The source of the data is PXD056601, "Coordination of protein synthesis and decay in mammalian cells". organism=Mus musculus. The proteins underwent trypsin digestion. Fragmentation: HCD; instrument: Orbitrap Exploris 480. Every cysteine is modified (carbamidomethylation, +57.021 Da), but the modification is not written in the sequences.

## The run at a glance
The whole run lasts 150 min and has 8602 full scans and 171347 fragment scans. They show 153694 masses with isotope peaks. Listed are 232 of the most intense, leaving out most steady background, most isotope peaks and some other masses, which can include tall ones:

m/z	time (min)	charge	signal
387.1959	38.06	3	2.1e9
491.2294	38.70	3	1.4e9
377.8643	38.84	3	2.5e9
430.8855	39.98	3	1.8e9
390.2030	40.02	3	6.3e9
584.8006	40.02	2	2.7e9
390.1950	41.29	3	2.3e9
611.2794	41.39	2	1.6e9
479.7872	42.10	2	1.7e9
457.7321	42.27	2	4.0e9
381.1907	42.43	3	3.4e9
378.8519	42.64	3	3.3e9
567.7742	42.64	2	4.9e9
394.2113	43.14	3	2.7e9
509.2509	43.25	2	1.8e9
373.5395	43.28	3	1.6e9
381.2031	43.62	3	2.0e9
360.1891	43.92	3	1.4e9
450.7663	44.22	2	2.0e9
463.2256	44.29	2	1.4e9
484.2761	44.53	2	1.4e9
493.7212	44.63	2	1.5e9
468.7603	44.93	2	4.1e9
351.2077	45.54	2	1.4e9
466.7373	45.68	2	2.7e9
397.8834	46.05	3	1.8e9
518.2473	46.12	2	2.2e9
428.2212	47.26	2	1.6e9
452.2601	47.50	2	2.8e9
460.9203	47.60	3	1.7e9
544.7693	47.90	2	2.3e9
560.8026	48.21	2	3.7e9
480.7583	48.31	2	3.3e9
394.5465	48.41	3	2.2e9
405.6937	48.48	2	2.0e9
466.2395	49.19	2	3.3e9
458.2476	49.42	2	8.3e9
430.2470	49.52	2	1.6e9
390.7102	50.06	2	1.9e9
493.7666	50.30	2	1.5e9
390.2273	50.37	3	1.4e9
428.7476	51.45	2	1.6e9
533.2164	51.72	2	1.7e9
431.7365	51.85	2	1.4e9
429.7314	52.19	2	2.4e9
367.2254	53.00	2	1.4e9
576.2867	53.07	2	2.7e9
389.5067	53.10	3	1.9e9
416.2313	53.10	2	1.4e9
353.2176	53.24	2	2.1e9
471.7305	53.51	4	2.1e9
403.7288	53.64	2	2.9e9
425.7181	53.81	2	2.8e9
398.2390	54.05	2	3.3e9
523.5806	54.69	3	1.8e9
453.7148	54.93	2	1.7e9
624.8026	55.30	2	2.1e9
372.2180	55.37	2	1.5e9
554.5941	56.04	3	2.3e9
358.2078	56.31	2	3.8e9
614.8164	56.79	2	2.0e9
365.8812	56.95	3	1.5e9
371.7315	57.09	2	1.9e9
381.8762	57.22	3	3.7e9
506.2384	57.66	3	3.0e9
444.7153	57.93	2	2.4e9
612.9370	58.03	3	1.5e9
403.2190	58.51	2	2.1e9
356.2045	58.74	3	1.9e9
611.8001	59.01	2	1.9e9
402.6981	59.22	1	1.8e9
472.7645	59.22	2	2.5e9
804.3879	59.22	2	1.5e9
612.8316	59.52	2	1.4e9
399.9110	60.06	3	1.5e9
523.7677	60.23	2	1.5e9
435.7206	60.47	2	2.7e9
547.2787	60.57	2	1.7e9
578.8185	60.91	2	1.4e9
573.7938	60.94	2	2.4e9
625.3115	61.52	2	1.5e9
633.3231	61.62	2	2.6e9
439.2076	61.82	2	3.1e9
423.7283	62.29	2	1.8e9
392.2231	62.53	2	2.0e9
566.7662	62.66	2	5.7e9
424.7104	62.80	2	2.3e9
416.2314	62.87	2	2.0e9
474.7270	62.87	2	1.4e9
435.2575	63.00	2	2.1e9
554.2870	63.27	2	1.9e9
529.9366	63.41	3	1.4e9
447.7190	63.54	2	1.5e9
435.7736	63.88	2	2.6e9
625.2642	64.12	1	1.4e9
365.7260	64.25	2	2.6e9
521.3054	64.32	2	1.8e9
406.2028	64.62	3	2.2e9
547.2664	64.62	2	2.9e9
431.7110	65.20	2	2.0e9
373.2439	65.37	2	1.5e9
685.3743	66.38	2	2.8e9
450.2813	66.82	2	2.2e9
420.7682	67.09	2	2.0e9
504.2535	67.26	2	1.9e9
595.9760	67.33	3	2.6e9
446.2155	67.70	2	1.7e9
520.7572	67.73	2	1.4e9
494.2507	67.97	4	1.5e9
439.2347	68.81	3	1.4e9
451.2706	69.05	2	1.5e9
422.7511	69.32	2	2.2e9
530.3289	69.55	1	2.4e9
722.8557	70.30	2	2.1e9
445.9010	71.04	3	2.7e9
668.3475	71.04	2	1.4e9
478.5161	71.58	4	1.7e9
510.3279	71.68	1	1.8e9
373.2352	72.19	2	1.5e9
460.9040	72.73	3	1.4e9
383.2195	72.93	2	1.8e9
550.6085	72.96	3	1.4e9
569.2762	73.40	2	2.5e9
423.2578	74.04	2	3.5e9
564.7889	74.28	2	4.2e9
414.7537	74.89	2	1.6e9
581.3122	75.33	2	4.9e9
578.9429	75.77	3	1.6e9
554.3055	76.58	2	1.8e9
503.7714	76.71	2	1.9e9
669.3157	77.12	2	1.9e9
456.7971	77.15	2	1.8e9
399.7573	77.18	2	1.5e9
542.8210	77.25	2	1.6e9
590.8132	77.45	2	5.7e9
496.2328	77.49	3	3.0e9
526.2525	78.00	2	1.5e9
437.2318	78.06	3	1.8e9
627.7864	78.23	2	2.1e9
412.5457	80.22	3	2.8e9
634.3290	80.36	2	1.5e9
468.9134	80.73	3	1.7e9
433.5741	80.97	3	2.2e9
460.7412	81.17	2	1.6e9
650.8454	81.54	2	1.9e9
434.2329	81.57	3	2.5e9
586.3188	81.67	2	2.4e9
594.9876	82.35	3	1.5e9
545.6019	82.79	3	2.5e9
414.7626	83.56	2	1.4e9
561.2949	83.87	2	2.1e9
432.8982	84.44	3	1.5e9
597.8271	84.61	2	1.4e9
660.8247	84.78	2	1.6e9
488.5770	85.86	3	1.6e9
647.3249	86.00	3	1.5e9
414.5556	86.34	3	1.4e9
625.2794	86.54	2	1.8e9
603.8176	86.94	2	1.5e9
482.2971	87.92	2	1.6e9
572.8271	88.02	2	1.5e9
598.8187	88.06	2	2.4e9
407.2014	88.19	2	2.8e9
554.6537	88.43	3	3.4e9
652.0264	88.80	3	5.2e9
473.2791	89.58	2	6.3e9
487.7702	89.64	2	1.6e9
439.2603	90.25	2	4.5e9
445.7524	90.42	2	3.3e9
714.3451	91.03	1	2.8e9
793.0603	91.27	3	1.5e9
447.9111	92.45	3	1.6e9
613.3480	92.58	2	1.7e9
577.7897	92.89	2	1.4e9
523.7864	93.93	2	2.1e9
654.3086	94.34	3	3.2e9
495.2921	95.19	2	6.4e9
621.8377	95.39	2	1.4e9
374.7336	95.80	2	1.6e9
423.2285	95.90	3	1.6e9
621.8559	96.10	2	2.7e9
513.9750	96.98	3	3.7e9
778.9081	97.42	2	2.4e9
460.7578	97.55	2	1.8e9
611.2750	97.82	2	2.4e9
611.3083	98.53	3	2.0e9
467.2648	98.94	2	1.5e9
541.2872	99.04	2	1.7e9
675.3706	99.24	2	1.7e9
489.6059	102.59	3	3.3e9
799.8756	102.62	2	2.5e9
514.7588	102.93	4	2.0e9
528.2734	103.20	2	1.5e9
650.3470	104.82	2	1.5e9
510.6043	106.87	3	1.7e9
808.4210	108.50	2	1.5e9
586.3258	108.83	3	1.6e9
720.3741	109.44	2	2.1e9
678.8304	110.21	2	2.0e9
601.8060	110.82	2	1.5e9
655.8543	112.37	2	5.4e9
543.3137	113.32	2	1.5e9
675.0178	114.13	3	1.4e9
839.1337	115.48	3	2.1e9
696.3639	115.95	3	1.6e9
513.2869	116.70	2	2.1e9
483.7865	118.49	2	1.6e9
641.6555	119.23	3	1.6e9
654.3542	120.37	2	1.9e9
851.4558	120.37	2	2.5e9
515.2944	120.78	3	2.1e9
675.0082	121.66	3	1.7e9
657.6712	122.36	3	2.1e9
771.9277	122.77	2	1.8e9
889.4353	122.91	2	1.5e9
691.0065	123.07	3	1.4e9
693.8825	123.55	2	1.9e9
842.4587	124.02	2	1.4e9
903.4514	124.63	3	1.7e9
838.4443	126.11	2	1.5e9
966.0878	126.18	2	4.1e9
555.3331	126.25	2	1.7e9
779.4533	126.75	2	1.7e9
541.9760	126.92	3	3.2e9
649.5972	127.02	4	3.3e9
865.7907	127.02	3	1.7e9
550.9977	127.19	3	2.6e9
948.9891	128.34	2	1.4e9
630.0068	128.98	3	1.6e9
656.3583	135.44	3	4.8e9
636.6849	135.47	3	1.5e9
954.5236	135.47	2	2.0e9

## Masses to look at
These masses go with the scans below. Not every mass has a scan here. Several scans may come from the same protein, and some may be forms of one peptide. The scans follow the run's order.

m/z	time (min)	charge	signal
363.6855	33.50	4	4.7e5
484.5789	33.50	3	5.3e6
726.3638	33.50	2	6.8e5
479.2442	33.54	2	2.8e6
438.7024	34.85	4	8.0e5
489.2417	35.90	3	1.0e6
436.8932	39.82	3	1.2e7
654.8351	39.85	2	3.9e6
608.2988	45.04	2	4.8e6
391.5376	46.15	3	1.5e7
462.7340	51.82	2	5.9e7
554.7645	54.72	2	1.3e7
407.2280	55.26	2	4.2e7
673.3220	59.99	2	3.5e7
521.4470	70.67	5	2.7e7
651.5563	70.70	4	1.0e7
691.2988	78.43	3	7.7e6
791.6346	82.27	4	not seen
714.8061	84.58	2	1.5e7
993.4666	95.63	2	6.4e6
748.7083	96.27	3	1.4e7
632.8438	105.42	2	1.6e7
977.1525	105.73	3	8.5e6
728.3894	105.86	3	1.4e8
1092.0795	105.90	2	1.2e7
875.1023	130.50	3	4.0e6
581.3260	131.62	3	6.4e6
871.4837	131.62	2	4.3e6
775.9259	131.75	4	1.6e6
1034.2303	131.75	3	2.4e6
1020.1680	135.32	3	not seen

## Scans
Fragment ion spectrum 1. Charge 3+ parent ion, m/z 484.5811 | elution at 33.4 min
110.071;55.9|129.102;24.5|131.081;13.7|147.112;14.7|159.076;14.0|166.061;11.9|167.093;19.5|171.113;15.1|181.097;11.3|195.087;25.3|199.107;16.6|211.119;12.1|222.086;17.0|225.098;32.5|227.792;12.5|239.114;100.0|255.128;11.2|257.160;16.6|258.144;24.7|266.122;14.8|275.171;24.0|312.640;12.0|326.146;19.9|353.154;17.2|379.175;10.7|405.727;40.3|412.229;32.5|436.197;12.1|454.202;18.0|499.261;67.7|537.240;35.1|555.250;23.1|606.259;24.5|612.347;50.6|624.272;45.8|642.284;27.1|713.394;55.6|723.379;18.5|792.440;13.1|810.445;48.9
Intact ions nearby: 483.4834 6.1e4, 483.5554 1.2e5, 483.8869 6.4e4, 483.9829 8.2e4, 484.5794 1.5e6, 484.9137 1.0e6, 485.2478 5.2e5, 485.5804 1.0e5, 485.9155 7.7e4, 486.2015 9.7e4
Labelled peaks: 110.07 Imm-H, 129.10 y1-H2O, 131.08 int SA-CO, 147.11 y1, 159.08 int SA, 171.11 int PT-CO, 181.10 int PT-H2O, 199.11 int PT, 211.12 a2, 225.10 int HS, 239.11 b2, 257.16 y2-H2O, 258.14 y2-NH3, 266.12 int HQ, 275.17 y2, 312.64 b7-H2O 2+, 326.15 b3, 353.15 int SHQ, 379.18 b4-H2O, 405.73 y7 2+, 412.23 y3, 436.20 b5-H2O, 454.20 b5, 499.26 y4, 537.24 b6-H2O, 555.25 b6, 612.35 y5, 624.27 b7-H2O, 642.28 b7, 713.39 y6, 792.44 y7-H2O, 810.45 y7
Hits:
* THSAGTSPTISHQK (99%)
Source protein: Insulin receptor substrate 1 (Irs1, P35569)

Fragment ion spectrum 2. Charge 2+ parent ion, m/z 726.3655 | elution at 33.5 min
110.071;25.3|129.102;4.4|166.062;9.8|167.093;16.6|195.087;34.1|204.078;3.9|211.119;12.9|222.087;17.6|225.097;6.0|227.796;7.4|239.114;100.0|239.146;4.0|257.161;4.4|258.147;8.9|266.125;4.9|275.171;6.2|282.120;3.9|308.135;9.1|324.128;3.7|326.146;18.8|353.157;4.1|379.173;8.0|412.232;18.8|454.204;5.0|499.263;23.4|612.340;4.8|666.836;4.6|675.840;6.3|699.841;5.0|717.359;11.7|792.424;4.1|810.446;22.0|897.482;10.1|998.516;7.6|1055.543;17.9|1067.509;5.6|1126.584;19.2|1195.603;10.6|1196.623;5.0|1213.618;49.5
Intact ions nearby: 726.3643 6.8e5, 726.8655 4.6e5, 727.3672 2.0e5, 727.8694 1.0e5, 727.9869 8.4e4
The same neutral mass as scan 1, in a different charge state and at about the same time. Recurring here: scan 1's b2, b3, b5, y2, y3, y4, y5 and y7.
Labelled peaks: 110.07 Imm-H, 129.10 y1-H2O, 211.12 a2, 225.10 int HS, 239.11 b2, 257.16 y2-H2O, 258.15 y2-NH3, 266.13 int HQ, 275.17 y2, 308.14 b3-H2O, 326.15 b3, 353.16 int SHQ, 379.17 b4-H2O, 412.23 y3, 454.20 b5, 499.26 y4, 612.34 y5, 666.84 y13-H2O 2+, 675.84 y13 2+, 717.36 precursor-H2O 2+, 792.42 y7-H2O, 810.45 y7, 897.48 y8, 998.52 y9, 1055.54 y10, 1126.58 y11, 1195.60 y12-H2O, 1213.62 y12
Hits:
* THSAGTSPTISHQK (99%)
Source protein: Insulin receptor substrate 1 (Irs1, P35569)

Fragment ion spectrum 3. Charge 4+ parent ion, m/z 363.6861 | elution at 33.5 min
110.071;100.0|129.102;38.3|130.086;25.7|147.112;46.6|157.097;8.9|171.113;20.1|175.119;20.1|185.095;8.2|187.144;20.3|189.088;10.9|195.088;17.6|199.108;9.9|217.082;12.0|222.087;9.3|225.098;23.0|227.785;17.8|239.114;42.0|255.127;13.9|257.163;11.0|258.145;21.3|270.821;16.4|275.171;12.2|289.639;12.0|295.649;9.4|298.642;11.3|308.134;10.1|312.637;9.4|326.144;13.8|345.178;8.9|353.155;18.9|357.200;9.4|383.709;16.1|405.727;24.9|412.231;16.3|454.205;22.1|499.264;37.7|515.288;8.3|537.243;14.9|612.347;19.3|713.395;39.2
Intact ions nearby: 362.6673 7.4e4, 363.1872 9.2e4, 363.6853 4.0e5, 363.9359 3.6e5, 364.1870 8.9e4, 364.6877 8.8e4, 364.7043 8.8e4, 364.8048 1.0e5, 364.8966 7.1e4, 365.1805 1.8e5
Same neutral mass as scan 2, at another charge and at about the same time. Recurring here: that scan's b2, b3, b5, y2, y3, y4 and y5.
Labelled peaks: 110.07 Imm-H, 129.10 y1-H2O, 130.09 y1-NH3, 147.11 y1, 171.11 int PT-CO, 189.09 int TS, 199.11 int PT, 225.10 int HS, 239.11 b2, 257.16 y2-H2O, 258.15 y2-NH3, 270.82 y7 3+, 275.17 y2, 308.13 b3-H2O, 312.64 b7-H2O 2+, 326.14 b3, 353.16 int SHQ, 357.20 y6 2+, 405.73 y7 2+, 412.23 y3, 454.21 b5, 499.26 y4, 537.24 b6-H2O, 612.35 y5, 713.40 y6
Hits:
* THSAGTSPTISHQK (99%)
Source protein: Insulin receptor substrate 1 (Irs1, P35569)

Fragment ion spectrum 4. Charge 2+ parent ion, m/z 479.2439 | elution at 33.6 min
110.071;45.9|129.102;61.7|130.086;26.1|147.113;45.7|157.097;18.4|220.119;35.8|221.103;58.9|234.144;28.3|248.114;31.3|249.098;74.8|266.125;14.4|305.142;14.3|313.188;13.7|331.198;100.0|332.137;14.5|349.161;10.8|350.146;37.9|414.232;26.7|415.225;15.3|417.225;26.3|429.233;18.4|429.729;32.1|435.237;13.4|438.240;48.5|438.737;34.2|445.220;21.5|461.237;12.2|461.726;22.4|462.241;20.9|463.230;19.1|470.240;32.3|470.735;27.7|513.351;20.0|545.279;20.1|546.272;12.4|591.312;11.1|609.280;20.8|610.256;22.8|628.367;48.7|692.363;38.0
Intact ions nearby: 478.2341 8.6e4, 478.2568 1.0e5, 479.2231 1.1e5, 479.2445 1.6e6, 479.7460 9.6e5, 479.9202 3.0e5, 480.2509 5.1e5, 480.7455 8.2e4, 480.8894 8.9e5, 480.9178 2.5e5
Labelled peaks: 110.07 Imm-H, 129.10 y1-H2O, 130.09 y1-NH3, 147.11 y1, 234.14 y2, 248.11 b2-H2O, 249.10 b2-NH3, 266.13 b2, 305.14 b5-H2O 2+, 313.19 y3-H2O, 331.20 y3, 349.16 b3-H2O, 350.15 b3-NH3, 414.23 y4-CH4SO, 462.24 b4-H2O, 463.23 b4-NH3, 470.24 precursor-H2O 2+, 470.74 precursor-NH3 2+, 591.31 y5, 609.28 b5-H2O, 628.37 y6-CH4SO, 692.36 y6
Hits:
* QHTIM(ox)PSK (99%)
Source protein: S-methyl-5'-thioadenosine phosphorylase (Mtap, Q9CQ65)

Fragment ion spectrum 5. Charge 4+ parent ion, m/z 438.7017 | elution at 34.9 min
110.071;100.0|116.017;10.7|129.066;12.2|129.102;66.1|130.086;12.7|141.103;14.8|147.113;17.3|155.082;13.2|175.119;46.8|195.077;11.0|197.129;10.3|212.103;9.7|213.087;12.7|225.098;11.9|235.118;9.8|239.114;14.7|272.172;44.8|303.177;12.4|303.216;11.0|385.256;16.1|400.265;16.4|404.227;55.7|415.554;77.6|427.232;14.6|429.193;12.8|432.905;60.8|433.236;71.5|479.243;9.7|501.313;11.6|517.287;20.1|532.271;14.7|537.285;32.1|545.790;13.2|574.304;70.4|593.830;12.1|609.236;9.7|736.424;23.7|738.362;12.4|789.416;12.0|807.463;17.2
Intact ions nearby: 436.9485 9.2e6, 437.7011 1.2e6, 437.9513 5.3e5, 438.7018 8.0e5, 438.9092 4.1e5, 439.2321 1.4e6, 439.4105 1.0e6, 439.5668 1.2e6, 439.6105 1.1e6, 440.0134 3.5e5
Labelled peaks: 110.07 Imm-H, 175.12 y1, 303.18 y2, 404.23 y3, 532.27 y9 2+, 609.24 b11-H2O 2+, 789.42 y7
Hits:
* QESCSPHHSQGLTQR (90%)
Source protein: Zinc finger protein 687 (Znf687, Q9D2D7)

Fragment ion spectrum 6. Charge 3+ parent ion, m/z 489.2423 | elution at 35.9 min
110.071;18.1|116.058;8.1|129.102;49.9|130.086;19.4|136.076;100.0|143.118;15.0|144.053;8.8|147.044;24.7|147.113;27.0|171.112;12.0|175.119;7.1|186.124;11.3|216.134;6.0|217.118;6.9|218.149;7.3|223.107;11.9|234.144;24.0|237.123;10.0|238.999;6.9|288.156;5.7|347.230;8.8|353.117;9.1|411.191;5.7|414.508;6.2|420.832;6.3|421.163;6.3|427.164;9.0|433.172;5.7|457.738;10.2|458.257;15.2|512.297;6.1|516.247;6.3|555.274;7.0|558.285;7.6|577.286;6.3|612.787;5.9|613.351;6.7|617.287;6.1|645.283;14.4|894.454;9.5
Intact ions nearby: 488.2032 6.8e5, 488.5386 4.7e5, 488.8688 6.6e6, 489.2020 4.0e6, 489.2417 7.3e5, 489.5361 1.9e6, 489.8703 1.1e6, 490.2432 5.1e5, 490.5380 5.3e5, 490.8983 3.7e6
Labelled peaks: 110.07 Imm-H, 143.12 a2, 171.11 b2, 175.12 y1, 512.30 y4, 555.27 y10 2+, 612.79 y11 2+, 613.35 y5, 894.45 y8
Hits:
* VAADNTGSHTLHSR (95%)
Source protein: RELT-like protein 1 (Rell1, Q8K2J7)

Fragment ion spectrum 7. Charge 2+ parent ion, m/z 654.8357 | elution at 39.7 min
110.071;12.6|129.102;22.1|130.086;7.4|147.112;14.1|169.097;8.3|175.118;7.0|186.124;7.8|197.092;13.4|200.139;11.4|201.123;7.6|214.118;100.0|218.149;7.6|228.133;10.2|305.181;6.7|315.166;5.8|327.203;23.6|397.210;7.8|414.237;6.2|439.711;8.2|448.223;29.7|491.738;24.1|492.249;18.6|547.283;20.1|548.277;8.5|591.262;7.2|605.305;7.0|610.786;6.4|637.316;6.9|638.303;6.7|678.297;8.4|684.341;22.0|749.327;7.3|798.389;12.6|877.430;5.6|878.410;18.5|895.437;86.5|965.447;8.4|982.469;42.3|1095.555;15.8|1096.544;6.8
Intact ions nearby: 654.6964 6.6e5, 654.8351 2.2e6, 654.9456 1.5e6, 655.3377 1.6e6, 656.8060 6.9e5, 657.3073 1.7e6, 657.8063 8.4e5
Labelled peaks: 110.07 Imm-H, 129.10 y1-H2O, 130.09 y1-NH3, 147.11 y1, 186.12 a2, 197.09 b2-NH3, 200.14 y2-H2O, 201.12 y2-NH3, 214.12 b2, 218.15 y2, 228.13 int NL, 305.18 y3, 315.17 int NLS, 327.20 b3, 397.21 b4-NH3, 414.24 b4, 439.71 y8-NH3 2+, 448.22 y8 2+, 491.74 y9 2+, 547.28 y5, 548.28 y10 2+, 591.26 int PNHNQ, 605.31 y11 2+, 678.30 int PNHNQS, 684.34 y6, 798.39 y7, 877.43 y8-H2O, 878.41 y8-NH3, 895.44 y8, 965.45 y9-NH3, 982.47 y9, 1095.56 y10
Hits:
* VNLSPNHNQSAK (99%)
Source protein: Insulin receptor substrate 1 (Irs1, P35569)

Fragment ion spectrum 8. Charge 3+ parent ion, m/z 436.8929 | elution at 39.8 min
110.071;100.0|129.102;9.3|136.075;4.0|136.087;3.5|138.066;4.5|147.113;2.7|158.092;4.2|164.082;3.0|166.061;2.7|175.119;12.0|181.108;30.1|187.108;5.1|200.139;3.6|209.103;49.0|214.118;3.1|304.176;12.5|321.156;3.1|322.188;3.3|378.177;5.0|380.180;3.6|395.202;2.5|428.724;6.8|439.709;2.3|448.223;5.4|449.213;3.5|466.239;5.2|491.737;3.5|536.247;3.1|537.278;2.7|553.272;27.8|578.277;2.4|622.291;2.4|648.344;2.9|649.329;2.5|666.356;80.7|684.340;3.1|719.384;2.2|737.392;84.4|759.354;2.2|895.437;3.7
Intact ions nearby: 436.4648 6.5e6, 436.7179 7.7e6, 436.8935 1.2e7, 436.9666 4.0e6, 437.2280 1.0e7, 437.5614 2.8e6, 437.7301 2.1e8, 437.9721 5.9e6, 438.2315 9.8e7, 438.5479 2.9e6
The same neutral mass as scan 7, at another charge and at about the same time. Recurring here: that scan's b2, y1, y6, y8, y8 2+ and y9 2+.
Labelled peaks: 110.07 Imm-H, 129.10 y1-H2O, 147.11 y1, 200.14 y2-H2O, 214.12 b2, 439.71 y8-NH3 2+, 448.22 y8 2+, 491.74 y9 2+, 684.34 y6, 895.44 y8
Hits:
* VNLSPNHNQSAK (90%)
Source protein: Insulin receptor substrate 1 (Irs1, P35569)
Further peaks fit a co-eluting peptide: HALSAGYR [z=2] - 175.12 y1, 209.10 b2, 322.19 b3, 395.20 y3, 466.24 y4, 537.28 b6, 553.27 y5, 666.36 y6, 737.39 y7

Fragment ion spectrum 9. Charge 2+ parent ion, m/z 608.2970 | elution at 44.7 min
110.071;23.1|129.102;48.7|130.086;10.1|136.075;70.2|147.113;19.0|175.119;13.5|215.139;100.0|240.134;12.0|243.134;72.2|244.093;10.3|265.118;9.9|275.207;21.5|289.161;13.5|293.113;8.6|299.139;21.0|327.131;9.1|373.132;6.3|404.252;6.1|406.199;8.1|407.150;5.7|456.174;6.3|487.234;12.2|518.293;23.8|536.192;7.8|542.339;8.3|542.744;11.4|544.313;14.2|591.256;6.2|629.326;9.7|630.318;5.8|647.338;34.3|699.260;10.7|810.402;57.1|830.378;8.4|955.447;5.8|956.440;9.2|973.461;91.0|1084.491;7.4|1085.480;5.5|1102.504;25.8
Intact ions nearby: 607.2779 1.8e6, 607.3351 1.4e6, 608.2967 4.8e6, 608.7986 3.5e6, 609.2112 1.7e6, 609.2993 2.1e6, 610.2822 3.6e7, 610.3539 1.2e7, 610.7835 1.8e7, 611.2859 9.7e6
Labelled peaks: 129.10 y1-H2O, 130.09 y1-NH3, 136.08 Imm-Y, 147.11 y1, 215.14 a2, 243.13 b2, 244.09 int EN, 265.12 int EY-CO, 275.21 y2, 293.11 int EY, 299.14 int YY-CO, 327.13 int YY, 404.25 y3, 406.20 b3, 456.17 int EYY, 487.23 y7 2+, 518.29 y4, 629.33 y5-H2O, 647.34 y5, 810.40 y6, 955.45 y7-H2O, 956.44 y7-NH3, 973.46 y7, 1084.49 y8-H2O, 1085.48 y8-NH3, 1102.50 y8
Hits:
* LEYYENEKK (99%)
Source protein: Insulin receptor substrate 1 (Irs1, P35569)

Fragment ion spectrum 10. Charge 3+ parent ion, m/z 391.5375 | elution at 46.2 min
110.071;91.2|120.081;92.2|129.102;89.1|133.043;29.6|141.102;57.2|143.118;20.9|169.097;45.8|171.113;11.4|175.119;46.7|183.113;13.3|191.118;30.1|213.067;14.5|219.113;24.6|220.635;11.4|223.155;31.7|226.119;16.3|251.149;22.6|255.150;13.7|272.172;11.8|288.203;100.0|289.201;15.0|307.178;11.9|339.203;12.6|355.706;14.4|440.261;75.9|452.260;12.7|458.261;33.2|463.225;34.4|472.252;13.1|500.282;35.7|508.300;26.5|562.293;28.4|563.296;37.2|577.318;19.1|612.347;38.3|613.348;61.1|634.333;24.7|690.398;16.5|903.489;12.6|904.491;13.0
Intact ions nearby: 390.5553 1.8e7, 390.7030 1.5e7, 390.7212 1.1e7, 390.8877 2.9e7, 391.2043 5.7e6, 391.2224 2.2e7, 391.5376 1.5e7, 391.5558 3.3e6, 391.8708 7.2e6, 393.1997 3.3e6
Labelled peaks: 110.07 Imm-H, 133.04 a1, 175.12 y1, 220.64 y4 2+, 272.17 y2, 339.20 int PQL, 440.26 y4, 458.26 y8 2+, 577.32 y5, 690.40 y6
Hits:
* CPPQLHPAPR (99%)
Source protein: Insulin receptor substrate 1 (Irs1, P35569)

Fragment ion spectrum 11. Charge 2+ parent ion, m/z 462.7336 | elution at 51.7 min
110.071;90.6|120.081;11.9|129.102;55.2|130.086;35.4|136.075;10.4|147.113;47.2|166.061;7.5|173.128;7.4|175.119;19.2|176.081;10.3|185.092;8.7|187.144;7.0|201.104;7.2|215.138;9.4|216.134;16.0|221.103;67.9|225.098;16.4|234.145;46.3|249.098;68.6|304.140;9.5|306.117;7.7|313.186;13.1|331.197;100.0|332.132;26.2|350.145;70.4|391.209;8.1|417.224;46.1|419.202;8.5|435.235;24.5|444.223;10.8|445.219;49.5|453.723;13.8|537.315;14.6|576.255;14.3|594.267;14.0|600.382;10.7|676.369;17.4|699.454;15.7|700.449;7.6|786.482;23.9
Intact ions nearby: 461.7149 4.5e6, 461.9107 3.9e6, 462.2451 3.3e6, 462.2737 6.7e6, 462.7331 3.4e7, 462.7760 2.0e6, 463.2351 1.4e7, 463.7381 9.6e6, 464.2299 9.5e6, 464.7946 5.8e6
Relative to scan 4, this peptide measures about 33.02 Da lighter. Recurring here: scan 4's y1, y2 and y3.
Labelled peaks: 110.07 Imm-H, 129.10 y1-H2O, 130.09 y1-NH3, 147.11 y1, 185.09 int PS, 187.14 int TI-CO, 215.14 int TI, 216.13 y2-H2O, 221.10 a2, 234.15 y2, 249.10 b2, 313.19 y3-H2O, 331.20 y3, 332.13 b3-H2O, 350.15 b3, 444.22 y4-H2O, 445.22 b4-H2O, 576.26 b5-H2O, 594.27 b5, 676.37 y6
Hits:
* (pyro)-QHTIMPSK (99%)
Source protein: S-methyl-5'-thioadenosine phosphorylase (Mtap, Q9CQ65)

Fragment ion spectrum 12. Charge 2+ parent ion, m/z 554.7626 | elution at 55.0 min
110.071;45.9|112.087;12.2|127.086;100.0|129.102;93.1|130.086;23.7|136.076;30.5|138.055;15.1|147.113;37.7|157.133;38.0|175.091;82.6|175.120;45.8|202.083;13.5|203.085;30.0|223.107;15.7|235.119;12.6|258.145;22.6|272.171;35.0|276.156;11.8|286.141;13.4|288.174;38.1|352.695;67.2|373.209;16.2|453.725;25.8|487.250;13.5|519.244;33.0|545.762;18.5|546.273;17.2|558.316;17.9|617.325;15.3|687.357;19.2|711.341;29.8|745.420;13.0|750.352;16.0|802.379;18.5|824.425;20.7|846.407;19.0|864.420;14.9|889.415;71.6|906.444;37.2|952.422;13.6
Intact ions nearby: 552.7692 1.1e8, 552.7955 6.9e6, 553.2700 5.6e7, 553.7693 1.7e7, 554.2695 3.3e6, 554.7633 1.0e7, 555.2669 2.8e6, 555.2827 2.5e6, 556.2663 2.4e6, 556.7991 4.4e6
Labelled peaks: 112.09 Imm-R-NH3, 175.09 a2, 175.12 y1, 203.09 b2, 272.17 y2, 288.17 y4 2+, 352.70 y5 2+, 453.73 y7 2+, 519.24 y8 2+, 545.76 precursor-H2O 2+, 558.32 y4-NH3, 687.36 y5-NH3, 802.38 y6-NH3, 889.42 y7-NH3, 906.44 y7
Hits:
* AMSDEFRPR (99%)
Source protein: Insulin receptor substrate 1 (Irs1, P35569)

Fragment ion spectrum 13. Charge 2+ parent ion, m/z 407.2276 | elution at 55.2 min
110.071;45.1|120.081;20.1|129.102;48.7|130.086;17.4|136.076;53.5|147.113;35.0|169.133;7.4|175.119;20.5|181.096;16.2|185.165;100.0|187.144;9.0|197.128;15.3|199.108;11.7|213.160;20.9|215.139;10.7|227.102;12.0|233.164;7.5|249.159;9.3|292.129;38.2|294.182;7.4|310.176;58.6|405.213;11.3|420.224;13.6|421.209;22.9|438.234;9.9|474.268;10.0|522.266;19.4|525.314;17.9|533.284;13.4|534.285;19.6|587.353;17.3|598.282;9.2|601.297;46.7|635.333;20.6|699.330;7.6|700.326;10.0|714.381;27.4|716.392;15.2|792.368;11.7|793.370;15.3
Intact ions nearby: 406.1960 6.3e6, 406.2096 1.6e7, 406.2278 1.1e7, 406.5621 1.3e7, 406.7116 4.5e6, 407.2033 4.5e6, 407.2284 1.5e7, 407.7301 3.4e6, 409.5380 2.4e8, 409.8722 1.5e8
Labelled peaks: 175.12 y1, 199.11 a2, 227.10 b2, 294.18 y5 2+, 474.27 y4, 587.35 y5, 716.39 y6
Hits:
* PEILEGR (65%)
* other (35%)
Source protein: S-methyl-5'-thioadenosine phosphorylase (Mtap, Q9CQ65), if the peptide is right

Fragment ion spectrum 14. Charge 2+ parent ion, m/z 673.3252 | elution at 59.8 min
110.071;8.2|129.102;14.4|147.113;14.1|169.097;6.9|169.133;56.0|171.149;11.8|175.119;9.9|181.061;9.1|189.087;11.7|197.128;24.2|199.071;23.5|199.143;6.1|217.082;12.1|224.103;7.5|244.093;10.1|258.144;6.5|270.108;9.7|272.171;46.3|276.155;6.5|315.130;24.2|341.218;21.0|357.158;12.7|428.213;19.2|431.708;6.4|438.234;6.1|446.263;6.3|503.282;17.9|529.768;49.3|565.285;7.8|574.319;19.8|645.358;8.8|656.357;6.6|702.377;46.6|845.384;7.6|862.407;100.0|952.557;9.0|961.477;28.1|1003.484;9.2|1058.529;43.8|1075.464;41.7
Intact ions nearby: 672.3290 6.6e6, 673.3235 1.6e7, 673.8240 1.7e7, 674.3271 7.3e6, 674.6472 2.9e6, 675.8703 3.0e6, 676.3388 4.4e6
Labelled peaks: 129.10 y1-H2O, 147.11 y1, 169.10 int AP, 169.13 int PV-CO, 189.09 a2, 197.13 int PV, 199.07 b2-H2O, 217.08 b2, 258.14 y2-H2O, 270.11 b3-H2O, 276.16 y2, 357.16 int PVC, 431.71 y9 2+, 446.26 y4, 503.28 y5, 529.77 y11 2+, 565.29 y12 2+, 574.32 y6, 645.36 y7, 702.38 y8, 845.38 y9-NH3, 862.41 y9, 961.48 y10, 1058.53 y11
Hits:
* ESAPVCGAAGGLEK (99%)
Source protein: Insulin receptor substrate 1 (Irs1, P35569)

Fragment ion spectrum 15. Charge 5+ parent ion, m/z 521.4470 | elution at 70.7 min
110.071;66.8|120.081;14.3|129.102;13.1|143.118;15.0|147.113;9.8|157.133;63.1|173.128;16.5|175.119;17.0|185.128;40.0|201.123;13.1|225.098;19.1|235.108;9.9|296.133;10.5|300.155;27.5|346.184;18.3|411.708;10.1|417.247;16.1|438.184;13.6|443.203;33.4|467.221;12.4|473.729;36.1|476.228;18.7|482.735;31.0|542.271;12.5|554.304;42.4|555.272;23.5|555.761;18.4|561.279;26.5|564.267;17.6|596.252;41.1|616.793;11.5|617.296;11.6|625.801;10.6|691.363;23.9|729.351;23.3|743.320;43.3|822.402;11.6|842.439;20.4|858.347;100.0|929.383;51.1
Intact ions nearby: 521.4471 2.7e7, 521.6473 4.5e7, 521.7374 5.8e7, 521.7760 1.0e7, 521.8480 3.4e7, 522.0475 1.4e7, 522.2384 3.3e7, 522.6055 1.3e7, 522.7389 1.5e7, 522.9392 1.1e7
Labelled peaks: 110.07 Imm-H, 120.08 Imm-F, 175.12 y1, 225.10 b2, 296.13 b3, 300.16 int EGL, 346.18 y5 2+, 411.71 y6 2+, 417.25 y3, 443.20 b4, 467.22 y7-H2O 2+, 473.73 b9-H2O 2+, 476.23 y7 2+, 482.74 b9 2+, 542.27 b5, 554.30 y4, 561.28 y9 2+, 564.27 b10 2+, 616.79 y10-H2O 2+, 617.30 y10-H2O 2+ 13C, 625.80 y10 2+, 691.36 y5, 822.40 y6
Hits:
* HSAFVPTHSYPEEGLEMHHLER (99%)
Source protein: Insulin receptor substrate 1 (Irs1, P35569)

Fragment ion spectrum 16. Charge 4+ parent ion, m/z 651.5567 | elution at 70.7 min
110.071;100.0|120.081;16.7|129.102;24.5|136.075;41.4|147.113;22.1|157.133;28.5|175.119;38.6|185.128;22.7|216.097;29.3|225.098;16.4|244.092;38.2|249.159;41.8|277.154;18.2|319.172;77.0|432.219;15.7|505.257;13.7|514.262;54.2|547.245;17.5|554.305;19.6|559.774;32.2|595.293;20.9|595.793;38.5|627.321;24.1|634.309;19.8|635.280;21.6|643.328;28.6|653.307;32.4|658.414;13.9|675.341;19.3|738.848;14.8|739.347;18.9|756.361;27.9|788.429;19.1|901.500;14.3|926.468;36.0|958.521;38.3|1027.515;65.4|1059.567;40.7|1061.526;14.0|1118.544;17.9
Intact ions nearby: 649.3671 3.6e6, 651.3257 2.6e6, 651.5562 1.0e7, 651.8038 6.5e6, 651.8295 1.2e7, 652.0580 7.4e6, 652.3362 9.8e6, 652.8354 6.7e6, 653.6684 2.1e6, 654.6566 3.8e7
Same neutral mass as scan 15, at another charge and at about the same time. Recurring here: scan 15's b2, y1 and y4.
Labelled peaks: 110.07 Imm-H, 120.08 Imm-F, 136.08 Imm-Y, 175.12 y1, 225.10 b2, 554.31 y4, 738.85 y12 2+, 739.35 y12 2+ 13C
Hits:
* HSAFVPTHSYPEEGLEMHHLER (60%)
* other (40%)
Source protein: Insulin receptor substrate 1 (Irs1, P35569), if the peptide is right

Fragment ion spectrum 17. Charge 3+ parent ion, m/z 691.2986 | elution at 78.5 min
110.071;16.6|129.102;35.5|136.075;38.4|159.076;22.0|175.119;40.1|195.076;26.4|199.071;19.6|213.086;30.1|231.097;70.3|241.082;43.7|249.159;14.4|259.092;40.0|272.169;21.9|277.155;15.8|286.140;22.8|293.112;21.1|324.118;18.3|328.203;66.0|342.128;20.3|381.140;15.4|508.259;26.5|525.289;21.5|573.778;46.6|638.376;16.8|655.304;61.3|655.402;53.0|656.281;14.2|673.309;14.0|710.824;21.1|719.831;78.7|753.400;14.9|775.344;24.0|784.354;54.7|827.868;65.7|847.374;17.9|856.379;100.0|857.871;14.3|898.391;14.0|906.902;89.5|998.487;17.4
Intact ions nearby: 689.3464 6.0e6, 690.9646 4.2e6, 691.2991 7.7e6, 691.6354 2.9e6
Labelled peaks: 136.08 Imm-Y, 159.08 int TG, 175.12 y1, 231.10 a2, 241.08 b2-H2O, 259.09 b2, 286.14 int DLG, 293.11 int EY, 328.20 y6 2+, 342.13 b3-H2O, 508.26 y9 2+, 525.29 y5-NH3, 573.78 y10 2+, 638.38 y6-NH3, 655.30 y11 2+, 655.40 y6, 710.82 y12-H2O 2+, 719.83 y12 2+, 753.40 y7-NH3, 775.34 y13-H2O 2+, 784.35 y13 2+, 827.87 y14 2+, 847.37 y15-H2O 2+, 856.38 y15 2+, 898.39 y16-NH3 2+, 906.90 y16 2+, 998.49 y9-NH3
Hits:
* EETGSEEYMNMDLGPGRR at M+1 (99%)
Source protein: Insulin receptor substrate 1 (Irs1, P35569)

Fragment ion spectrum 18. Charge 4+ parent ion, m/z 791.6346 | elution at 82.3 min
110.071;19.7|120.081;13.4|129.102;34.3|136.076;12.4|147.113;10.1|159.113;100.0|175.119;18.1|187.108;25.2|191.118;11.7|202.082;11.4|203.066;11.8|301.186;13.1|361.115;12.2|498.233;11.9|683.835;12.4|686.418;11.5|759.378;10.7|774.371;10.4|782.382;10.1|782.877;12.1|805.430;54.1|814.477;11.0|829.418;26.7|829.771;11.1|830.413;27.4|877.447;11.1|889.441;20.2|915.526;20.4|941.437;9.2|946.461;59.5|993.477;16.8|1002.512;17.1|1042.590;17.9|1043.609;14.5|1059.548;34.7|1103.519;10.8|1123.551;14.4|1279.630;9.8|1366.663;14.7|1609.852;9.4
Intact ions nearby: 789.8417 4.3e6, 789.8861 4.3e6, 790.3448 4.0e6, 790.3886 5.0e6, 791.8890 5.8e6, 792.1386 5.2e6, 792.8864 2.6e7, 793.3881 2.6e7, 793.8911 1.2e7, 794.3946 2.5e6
Labelled peaks: 110.07 Imm-H, 159.11 a2, 175.12 y1, 187.11 b2, 686.42 y6, 805.43 y14 2+, 814.48 y7, 915.53 y8, 1002.51 y17 2+, 1043.61 y9, 1609.85 y14
Hits:
* SVSDECGALQIHQEPPNEEKTQGVLLER (90%)
Source protein: Probable ATP-dependent RNA helicase DDX52 (Ddx52, Q8K301)

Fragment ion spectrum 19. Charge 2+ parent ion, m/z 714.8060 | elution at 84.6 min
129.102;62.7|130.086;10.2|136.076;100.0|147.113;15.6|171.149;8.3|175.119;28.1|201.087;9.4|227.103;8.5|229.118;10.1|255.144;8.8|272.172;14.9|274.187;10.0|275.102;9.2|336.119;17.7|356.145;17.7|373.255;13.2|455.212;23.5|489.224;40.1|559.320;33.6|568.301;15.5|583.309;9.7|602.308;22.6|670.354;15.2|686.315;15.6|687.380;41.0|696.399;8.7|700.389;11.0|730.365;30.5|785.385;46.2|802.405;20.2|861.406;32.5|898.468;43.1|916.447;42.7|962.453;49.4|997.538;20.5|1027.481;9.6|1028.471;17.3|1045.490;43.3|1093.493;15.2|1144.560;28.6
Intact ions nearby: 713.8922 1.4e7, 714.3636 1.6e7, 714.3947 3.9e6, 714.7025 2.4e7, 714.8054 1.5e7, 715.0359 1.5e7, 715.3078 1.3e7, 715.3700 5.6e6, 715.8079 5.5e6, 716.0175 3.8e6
Labelled peaks: 136.08 Imm-Y, 175.12 y1, 255.14 y2-NH3, 272.17 y2, 336.12 b3, 489.22 y4, 602.31 y5, 730.37 y6, 861.41 y7, 962.45 y8, 1093.49 y9
Hits:
* GDYMTMQIGCPR (99%)
Source protein: Insulin receptor substrate 1 (Irs1, P35569)
Further peaks fit a co-eluting peptide: MAKPEEVLVVENDQGEVVR [z=3] - 274.19 y2, 373.26 y3, 559.32 y5, 686.32 b6, 687.38 y6, 785.39 b7, 802.41 y7, 898.47 b8, 916.45 y8, 997.54 b9, 1045.49 y9, 1144.56 y10

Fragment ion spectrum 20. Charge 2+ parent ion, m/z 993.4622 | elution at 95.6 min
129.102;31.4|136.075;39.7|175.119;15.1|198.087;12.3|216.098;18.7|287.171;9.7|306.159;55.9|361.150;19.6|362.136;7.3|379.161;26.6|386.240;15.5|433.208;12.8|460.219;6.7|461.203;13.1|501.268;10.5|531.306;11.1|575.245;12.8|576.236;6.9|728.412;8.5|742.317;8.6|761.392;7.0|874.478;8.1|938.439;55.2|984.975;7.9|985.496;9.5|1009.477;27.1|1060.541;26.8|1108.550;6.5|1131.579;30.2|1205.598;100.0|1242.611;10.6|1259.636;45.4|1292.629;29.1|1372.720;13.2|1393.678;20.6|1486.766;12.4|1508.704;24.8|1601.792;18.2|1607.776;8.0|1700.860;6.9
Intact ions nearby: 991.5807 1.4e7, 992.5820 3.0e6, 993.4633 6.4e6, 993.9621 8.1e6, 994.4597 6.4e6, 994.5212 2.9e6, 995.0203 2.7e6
Labelled peaks: 136.08 Imm-Y, 175.12 y1, 198.09 b2-H2O, 216.10 b2, 306.16 y2, 361.15 b3-H2O, 362.14 b3-NH3, 379.16 b3, 460.22 b4-H2O, 461.20 b4-NH3, 575.25 b5-H2O, 742.32 y6, 938.44 y8, 1009.48 y9, 1108.55 y10, 1205.60 y11, 1292.63 y12, 1393.68 y13, 1508.70 y14, 1607.78 y15
Hits:
* QSYVDTSPVAPVSYADMR (99%)
Source protein: Insulin receptor substrate 1 (Irs1, P35569)
Further peaks fit a co-eluting peptide: TGKVDNIQAGELTEGIWR [z=2] - 287.17 b3, 386.24 b4, 501.27 b5, 531.31 y4, 761.39 y6, 874.48 y7, 1060.54 y9, 1131.58 y10, 1259.64 y11, 1372.72 y12, 1486.77 y13, 1601.79 y14, 1700.86 y15

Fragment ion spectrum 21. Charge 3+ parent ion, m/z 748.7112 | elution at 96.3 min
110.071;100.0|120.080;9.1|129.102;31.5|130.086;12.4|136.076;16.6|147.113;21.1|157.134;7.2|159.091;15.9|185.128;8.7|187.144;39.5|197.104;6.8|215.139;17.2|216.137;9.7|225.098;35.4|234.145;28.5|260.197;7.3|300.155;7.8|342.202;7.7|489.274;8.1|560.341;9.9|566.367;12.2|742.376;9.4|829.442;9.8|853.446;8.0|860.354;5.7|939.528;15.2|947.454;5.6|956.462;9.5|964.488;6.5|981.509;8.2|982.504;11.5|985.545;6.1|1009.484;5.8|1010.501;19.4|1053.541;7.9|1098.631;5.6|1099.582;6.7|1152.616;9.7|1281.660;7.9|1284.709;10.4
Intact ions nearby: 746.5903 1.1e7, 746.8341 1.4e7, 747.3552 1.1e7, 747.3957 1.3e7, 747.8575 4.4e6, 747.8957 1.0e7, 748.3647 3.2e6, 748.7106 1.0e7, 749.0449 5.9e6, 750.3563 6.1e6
Labelled peaks: 110.07 Imm-H, 120.08 Imm-F, 129.10 y1-H2O, 130.09 y1-NH3, 147.11 y1, 159.09 Imm-W, 197.10 a2, 216.14 y2-H2O, 225.10 b2, 234.15 y2, 560.34 y6, 742.38 precursor-H2O 3+, 829.44 y9, 860.35 b8, 947.45 b18-NH3 2+, 985.55 y10, 1053.54 y20 2+, 1098.63 y11, 1284.71 y12
Hits:
* HSSASFENVWLRPGDLGGVSK at M+1 (99%)
Source protein: Insulin receptor substrate 1 (Irs1, P35569)

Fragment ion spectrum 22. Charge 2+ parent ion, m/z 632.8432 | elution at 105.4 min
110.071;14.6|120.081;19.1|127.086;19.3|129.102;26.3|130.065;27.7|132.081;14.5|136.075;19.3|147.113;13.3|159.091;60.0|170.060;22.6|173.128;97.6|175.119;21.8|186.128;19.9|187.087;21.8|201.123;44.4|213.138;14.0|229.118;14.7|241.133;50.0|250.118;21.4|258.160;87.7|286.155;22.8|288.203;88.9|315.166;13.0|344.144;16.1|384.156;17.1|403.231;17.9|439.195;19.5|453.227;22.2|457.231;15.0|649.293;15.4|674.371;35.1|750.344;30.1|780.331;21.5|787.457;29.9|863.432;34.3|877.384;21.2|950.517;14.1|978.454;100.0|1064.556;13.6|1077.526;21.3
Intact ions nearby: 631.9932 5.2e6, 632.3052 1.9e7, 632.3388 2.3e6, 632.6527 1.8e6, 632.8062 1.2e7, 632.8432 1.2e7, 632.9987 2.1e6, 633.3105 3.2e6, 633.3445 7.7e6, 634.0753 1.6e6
Labelled peaks: 129.10 y1-H2O, 136.08 Imm-Y, 147.11 y1, 173.13 a2, 201.12 b2, 315.17 b3, 344.14 int DLD, 457.23 int IDLD, 674.37 y6, 787.46 y7, 950.52 y8, 1064.56 y9
Hits:
* SLNYIDLDLAK (99%)
Source protein: Insulin receptor substrate 1 (Irs1, P35569)
Further peaks fit a co-eluting peptide: WVDLTMDDIR [z=2] - 175.12 y1, 286.16 b2, 288.20 y2, 403.23 y3, 649.29 y5, 750.34 y6, 863.43 y7, 978.45 y8, 1077.53 y9

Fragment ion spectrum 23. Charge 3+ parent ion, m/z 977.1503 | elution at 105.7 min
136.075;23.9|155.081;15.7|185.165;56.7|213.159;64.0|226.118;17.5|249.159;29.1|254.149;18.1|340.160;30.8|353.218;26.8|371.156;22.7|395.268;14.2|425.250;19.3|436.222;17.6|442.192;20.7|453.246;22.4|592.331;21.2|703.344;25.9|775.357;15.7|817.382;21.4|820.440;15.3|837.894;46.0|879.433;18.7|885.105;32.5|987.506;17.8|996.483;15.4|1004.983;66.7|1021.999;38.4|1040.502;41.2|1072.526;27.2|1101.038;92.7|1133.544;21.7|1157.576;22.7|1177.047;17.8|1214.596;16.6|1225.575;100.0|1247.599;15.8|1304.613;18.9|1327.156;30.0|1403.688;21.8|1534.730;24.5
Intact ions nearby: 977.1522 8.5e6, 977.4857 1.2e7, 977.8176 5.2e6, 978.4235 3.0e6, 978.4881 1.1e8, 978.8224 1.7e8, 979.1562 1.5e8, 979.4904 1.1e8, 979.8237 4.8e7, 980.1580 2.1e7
Labelled peaks: 136.08 Imm-Y, 226.12 int PGA, 249.16 a2, 340.16 int PGAN, 453.25 int PGANL, 592.33 y4, 703.34 y13 2+, 820.44 y6, 837.89 y16 2+, 885.11 y27 3+, 1022.00 y20 2+, 1072.53 y21 2+, 1101.04 y22 2+, 1157.58 y23 2+, 1214.60 y24 2+, 1327.16 y27 2+
Hits:
* YIPGANLGTSPALPGDEAAGAADLDNRFR (90%)
Source protein: Insulin receptor substrate 1 (Irs1, P35569)

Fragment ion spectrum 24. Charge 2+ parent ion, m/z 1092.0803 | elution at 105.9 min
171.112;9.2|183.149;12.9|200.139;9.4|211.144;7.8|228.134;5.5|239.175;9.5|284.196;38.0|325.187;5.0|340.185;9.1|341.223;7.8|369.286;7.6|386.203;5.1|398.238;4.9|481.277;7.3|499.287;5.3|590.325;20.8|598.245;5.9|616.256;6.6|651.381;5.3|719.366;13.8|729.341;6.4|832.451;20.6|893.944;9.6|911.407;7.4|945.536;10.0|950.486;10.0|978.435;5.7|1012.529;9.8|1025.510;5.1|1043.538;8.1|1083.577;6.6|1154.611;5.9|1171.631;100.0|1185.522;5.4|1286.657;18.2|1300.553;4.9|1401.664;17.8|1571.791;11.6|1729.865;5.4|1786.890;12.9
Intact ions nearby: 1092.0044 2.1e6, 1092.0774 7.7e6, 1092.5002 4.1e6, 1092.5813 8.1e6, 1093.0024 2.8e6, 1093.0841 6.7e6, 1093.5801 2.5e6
Labelled peaks: 171.11 b2, 228.13 int IGG, 284.20 b3, 340.19 int PEI, 590.33 y5, 651.38 b8-H2O, 719.37 y6, 832.45 y7, 893.94 y17 2+, 945.54 y8, 950.49 y18 2+, 1012.53 b11, 1083.58 precursor-NH3 2+, 1154.61 y10-NH3, 1171.63 y10, 1286.66 y11, 1571.79 y14, 1729.87 y16, 1786.89 y17
Hits:
* IGIIGGTGLDDPEILEGRTEK (99%)
Source protein: S-methyl-5'-thioadenosine phosphorylase (Mtap, Q9CQ65)

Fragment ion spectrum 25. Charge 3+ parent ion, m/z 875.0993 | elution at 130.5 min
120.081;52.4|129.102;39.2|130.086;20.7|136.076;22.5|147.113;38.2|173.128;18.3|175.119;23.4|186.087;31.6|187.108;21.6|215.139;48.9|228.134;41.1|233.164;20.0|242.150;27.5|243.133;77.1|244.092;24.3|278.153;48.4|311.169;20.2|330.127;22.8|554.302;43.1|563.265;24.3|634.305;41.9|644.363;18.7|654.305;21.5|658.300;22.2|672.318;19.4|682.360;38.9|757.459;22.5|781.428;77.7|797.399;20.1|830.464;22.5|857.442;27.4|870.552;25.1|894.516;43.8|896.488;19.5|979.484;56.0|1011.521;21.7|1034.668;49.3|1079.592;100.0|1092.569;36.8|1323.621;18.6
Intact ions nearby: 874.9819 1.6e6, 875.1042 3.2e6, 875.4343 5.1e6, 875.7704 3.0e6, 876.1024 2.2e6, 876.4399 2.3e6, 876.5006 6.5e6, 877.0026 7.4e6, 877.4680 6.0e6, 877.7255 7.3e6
Labelled peaks: 129.10 y1-H2O, 130.09 y1-NH3, 136.08 Imm-Y, 147.11 y1, 186.09 int GQ, 215.14 a2, 228.13 int LN, 242.15 int QI, 243.13 b2, 244.09 int NE, 278.15 y2, 554.30 y4, 654.31 b6-H2O, 672.32 b6, 682.36 y5, 781.43 y6, 894.52 y7, 1079.59 y9
Hits:
* IELNDSINENSDTVGQIVQYIMK (90%)
Source protein: RELT-like protein 1 (Rell1, Q8K2J7)

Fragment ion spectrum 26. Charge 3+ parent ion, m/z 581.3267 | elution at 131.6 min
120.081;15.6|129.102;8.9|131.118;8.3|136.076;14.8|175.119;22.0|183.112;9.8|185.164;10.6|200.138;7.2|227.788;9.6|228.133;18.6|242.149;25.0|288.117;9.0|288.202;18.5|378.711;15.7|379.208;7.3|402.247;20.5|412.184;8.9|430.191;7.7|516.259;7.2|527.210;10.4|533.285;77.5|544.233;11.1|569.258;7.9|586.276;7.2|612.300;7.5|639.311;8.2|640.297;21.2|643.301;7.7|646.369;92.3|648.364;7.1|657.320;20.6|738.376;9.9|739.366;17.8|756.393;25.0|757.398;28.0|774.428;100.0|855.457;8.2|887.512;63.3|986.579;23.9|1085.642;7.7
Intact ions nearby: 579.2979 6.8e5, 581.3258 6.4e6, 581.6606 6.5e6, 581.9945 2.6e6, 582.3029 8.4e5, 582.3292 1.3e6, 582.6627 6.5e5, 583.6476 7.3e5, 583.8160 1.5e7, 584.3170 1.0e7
Labelled peaks: 175.12 y1, 200.14 a2, 228.13 b2, 242.15 int LQ, 288.12 int SEA, 288.20 y2, 379.21 y6-NH3 2+, 402.25 y3, 516.26 y4-NH3, 533.29 y4, 569.26 b6-NH3, 586.28 b6, 639.31 b7-H2O, 640.30 b7-NH3, 646.37 y5, 657.32 b7, 738.38 b8-H2O, 739.37 b8-NH3, 756.39 b8, 757.40 y6-NH3, 774.43 y6, 855.46 b9, 887.51 y7, 986.58 y8, 1085.64 y9
Hits:
* LNSEAAAVVLQLMNIR (99%)
Source protein: Insulin receptor substrate 1 (Irs1, P35569)

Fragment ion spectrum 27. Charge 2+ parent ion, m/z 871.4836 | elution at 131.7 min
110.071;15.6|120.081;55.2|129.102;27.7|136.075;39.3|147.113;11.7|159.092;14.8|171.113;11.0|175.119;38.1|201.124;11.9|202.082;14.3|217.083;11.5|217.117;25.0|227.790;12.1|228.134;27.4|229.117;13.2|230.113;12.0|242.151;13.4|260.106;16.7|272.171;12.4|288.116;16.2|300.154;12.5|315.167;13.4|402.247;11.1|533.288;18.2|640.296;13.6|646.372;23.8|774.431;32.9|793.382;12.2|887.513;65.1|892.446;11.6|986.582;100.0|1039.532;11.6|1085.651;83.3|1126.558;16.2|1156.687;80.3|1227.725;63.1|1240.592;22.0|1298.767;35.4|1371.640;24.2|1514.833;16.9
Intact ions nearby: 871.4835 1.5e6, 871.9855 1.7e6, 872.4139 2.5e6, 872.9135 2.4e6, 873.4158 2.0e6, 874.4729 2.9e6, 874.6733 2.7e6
Same neutral mass as scan 26, in a different charge state and at about the same time. The peaks in common include that scan's y1, y3, y4, y5, y6, y7, y8 and y9.
Labelled peaks: 171.11 int AV, 175.12 y1, 202.08 int NS, 217.08 int SE, 228.13 b2, 242.15 int LQ, 315.17 b3, 402.25 y3, 533.29 y4, 640.30 b7-NH3, 646.37 y5, 774.43 y6, 887.51 y7, 986.58 y8, 1085.65 y9, 1156.69 y10, 1227.73 y11, 1298.77 y12, 1514.83 y14
Hits:
* LNSEAAAVVLQLMNIR (99%)
Source protein: Insulin receptor substrate 1 (Irs1, P35569)

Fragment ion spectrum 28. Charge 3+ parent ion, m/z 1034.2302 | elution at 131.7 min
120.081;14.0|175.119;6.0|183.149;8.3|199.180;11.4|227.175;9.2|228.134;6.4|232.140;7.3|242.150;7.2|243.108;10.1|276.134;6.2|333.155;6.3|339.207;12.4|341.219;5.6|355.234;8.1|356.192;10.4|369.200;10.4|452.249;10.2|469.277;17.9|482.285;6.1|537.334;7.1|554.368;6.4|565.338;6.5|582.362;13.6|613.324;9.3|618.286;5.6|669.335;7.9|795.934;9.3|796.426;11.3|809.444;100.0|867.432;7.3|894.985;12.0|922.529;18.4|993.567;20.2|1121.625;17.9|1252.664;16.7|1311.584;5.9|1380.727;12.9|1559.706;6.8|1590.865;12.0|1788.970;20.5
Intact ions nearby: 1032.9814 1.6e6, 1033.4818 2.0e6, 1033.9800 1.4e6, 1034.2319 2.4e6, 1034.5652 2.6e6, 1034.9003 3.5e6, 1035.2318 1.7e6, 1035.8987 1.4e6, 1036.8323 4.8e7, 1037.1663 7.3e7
Labelled peaks: 120.08 Imm-F, 175.12 y1, 199.18 a2, 227.18 b2, 228.13 int NI, 232.14 y2, 242.15 int LQ, 243.11 int QN, 276.13 int FQ, 333.16 int GFQ, 341.22 int NIL, 355.23 b3, 356.19 int LQN, 369.20 y3, 452.25 b4-NH3, 469.28 b4, 482.29 y4, 554.37 a5, 565.34 b5-NH3, 582.36 b5, 613.32 y5, 669.34 int PIQMQA, 795.93 y14 2+, 809.44 y7, 894.99 y16 2+, 922.53 y8, 993.57 y9, 1121.63 y10, 1252.66 y11, 1380.73 y12, 1590.87 y14, 1788.97 y16
Hits:
* LLQNILDAGFQVPTPIQMQAIPVMLHGR (99%)
Source protein: Probable ATP-dependent RNA helicase DDX52 (Ddx52, Q8K301)

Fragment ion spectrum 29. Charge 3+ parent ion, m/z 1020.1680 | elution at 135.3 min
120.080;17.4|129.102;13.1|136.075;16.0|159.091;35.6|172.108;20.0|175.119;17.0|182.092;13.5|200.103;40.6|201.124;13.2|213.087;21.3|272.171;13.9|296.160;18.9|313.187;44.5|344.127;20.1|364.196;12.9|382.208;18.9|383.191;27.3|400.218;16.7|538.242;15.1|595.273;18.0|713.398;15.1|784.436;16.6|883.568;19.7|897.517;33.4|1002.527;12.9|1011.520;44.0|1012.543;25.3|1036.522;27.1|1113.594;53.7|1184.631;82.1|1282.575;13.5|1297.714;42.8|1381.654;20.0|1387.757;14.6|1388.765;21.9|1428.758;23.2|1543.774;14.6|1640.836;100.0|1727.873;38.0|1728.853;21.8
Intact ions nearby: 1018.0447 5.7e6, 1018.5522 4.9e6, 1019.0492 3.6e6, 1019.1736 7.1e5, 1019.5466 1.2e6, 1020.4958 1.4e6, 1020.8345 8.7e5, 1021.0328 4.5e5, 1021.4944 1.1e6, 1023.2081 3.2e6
Labelled peaks: 120.08 Imm-F, 129.10 y1-H2O, 159.09 Imm-W, 595.27 y5, 1282.58 y11, 1381.65 y12
Hits:
* QDPPGIDLTNVEWLVVDESDKLFEDGK (60%)
* other (40%)
Source protein: Probable ATP-dependent RNA helicase DDX52 (Ddx52, Q8K301), if the peptide is right

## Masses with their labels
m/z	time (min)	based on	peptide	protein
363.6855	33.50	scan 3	THSAGTSPTISHQK	Irs1
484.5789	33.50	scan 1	THSAGTSPTISHQK	Irs1
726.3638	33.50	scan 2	THSAGTSPTISHQK	Irs1
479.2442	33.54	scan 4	QHTIM(ox)PSK	Mtap
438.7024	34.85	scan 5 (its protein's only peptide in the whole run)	QESCSPHHSQGLTQR	Znf687 (rests on one peptide)
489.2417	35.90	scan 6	VAADNTGSHTLHSR	Rell1
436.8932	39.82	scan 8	VNLSPNHNQSAK	Irs1
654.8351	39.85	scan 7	VNLSPNHNQSAK	Irs1
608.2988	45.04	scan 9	LEYYENEKK	Irs1
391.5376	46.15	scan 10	CPPQLHPAPR	Irs1
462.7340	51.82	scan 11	(pyro)-QHTIMPSK	Mtap
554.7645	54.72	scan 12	AMSDEFRPR	Irs1
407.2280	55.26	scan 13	PEILEGR (uncertain)	Mtap, if the peptide is right
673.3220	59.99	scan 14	ESAPVCGAAGGLEK	Irs1
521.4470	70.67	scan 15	HSAFVPTHSYPEEGLEMHHLER	Irs1
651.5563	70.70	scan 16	HSAFVPTHSYPEEGLEMHHLER (uncertain)	Irs1, if the peptide is right
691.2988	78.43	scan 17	EETGSEEYMNMDLGPGRR at M+1	Irs1
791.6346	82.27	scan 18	SVSDECGALQIHQEPPNEEKTQGVLLER	Ddx52
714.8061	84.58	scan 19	GDYMTMQIGCPR	Irs1
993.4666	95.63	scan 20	QSYVDTSPVAPVSYADMR	Irs1
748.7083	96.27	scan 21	HSSASFENVWLRPGDLGGVSK at M+1	Irs1
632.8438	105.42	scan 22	SLNYIDLDLAK	Irs1
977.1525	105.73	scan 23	YIPGANLGTSPALPGDEAAGAADLDNRFR	Irs1
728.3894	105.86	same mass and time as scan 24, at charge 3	IGIIGGTGLDDPEILEGRTEK	Mtap
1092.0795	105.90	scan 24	IGIIGGTGLDDPEILEGRTEK	Mtap
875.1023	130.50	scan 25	IELNDSINENSDTVGQIVQYIMK	Rell1
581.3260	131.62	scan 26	LNSEAAAVVLQLMNIR	Irs1
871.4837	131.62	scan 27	LNSEAAAVVLQLMNIR	Irs1
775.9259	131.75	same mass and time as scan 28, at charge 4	LLQNILDAGFQVPTPIQMQAIPVMLHGR	Ddx52
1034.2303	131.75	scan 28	LLQNILDAGFQVPTPIQMQAIPVMLHGR	Ddx52
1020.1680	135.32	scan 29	QDPPGIDLTNVEWLVVDESDKLFEDGK (uncertain)	Ddx52, if the peptide is right

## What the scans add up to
- Scans 1, 2, 3, 7, 8, 9, 10, 12, 14, 15, 17, 19, 20, 21, 22, 23, 26 and 27: 14 peptides of Insulin receptor substrate 1 (Irs1, P35569). These scans cover residues 44-52, 192-207, 254-262, 489-517, 520-533, 569-590, 918-945, 981-1010, 1071-1082 and 1135-1180 of its 1233 residues. Scan 16 may belong here too.
- Scans 4, 11 and 24: 2 peptides of S-methyl-5'-thioadenosine phosphorylase (Mtap, Q9CQ65). These scans cover residues 12-32 and 64-71 of its 283 residues. Scan 13 may belong here too.
- Scans 6 and 25: 2 peptides of RELT-like protein 1 (Rell1, Q8K2J7). These scans cover residues 27-40 and 105-127 of its 272 residues.
- Scans 18 and 28: 2 peptides of Probable ATP-dependent RNA helicase DDX52 (Ddx52, Q8K301). These scans cover residues 54-81 and 177-204 of its 598 residues. Scan 29 may belong here too.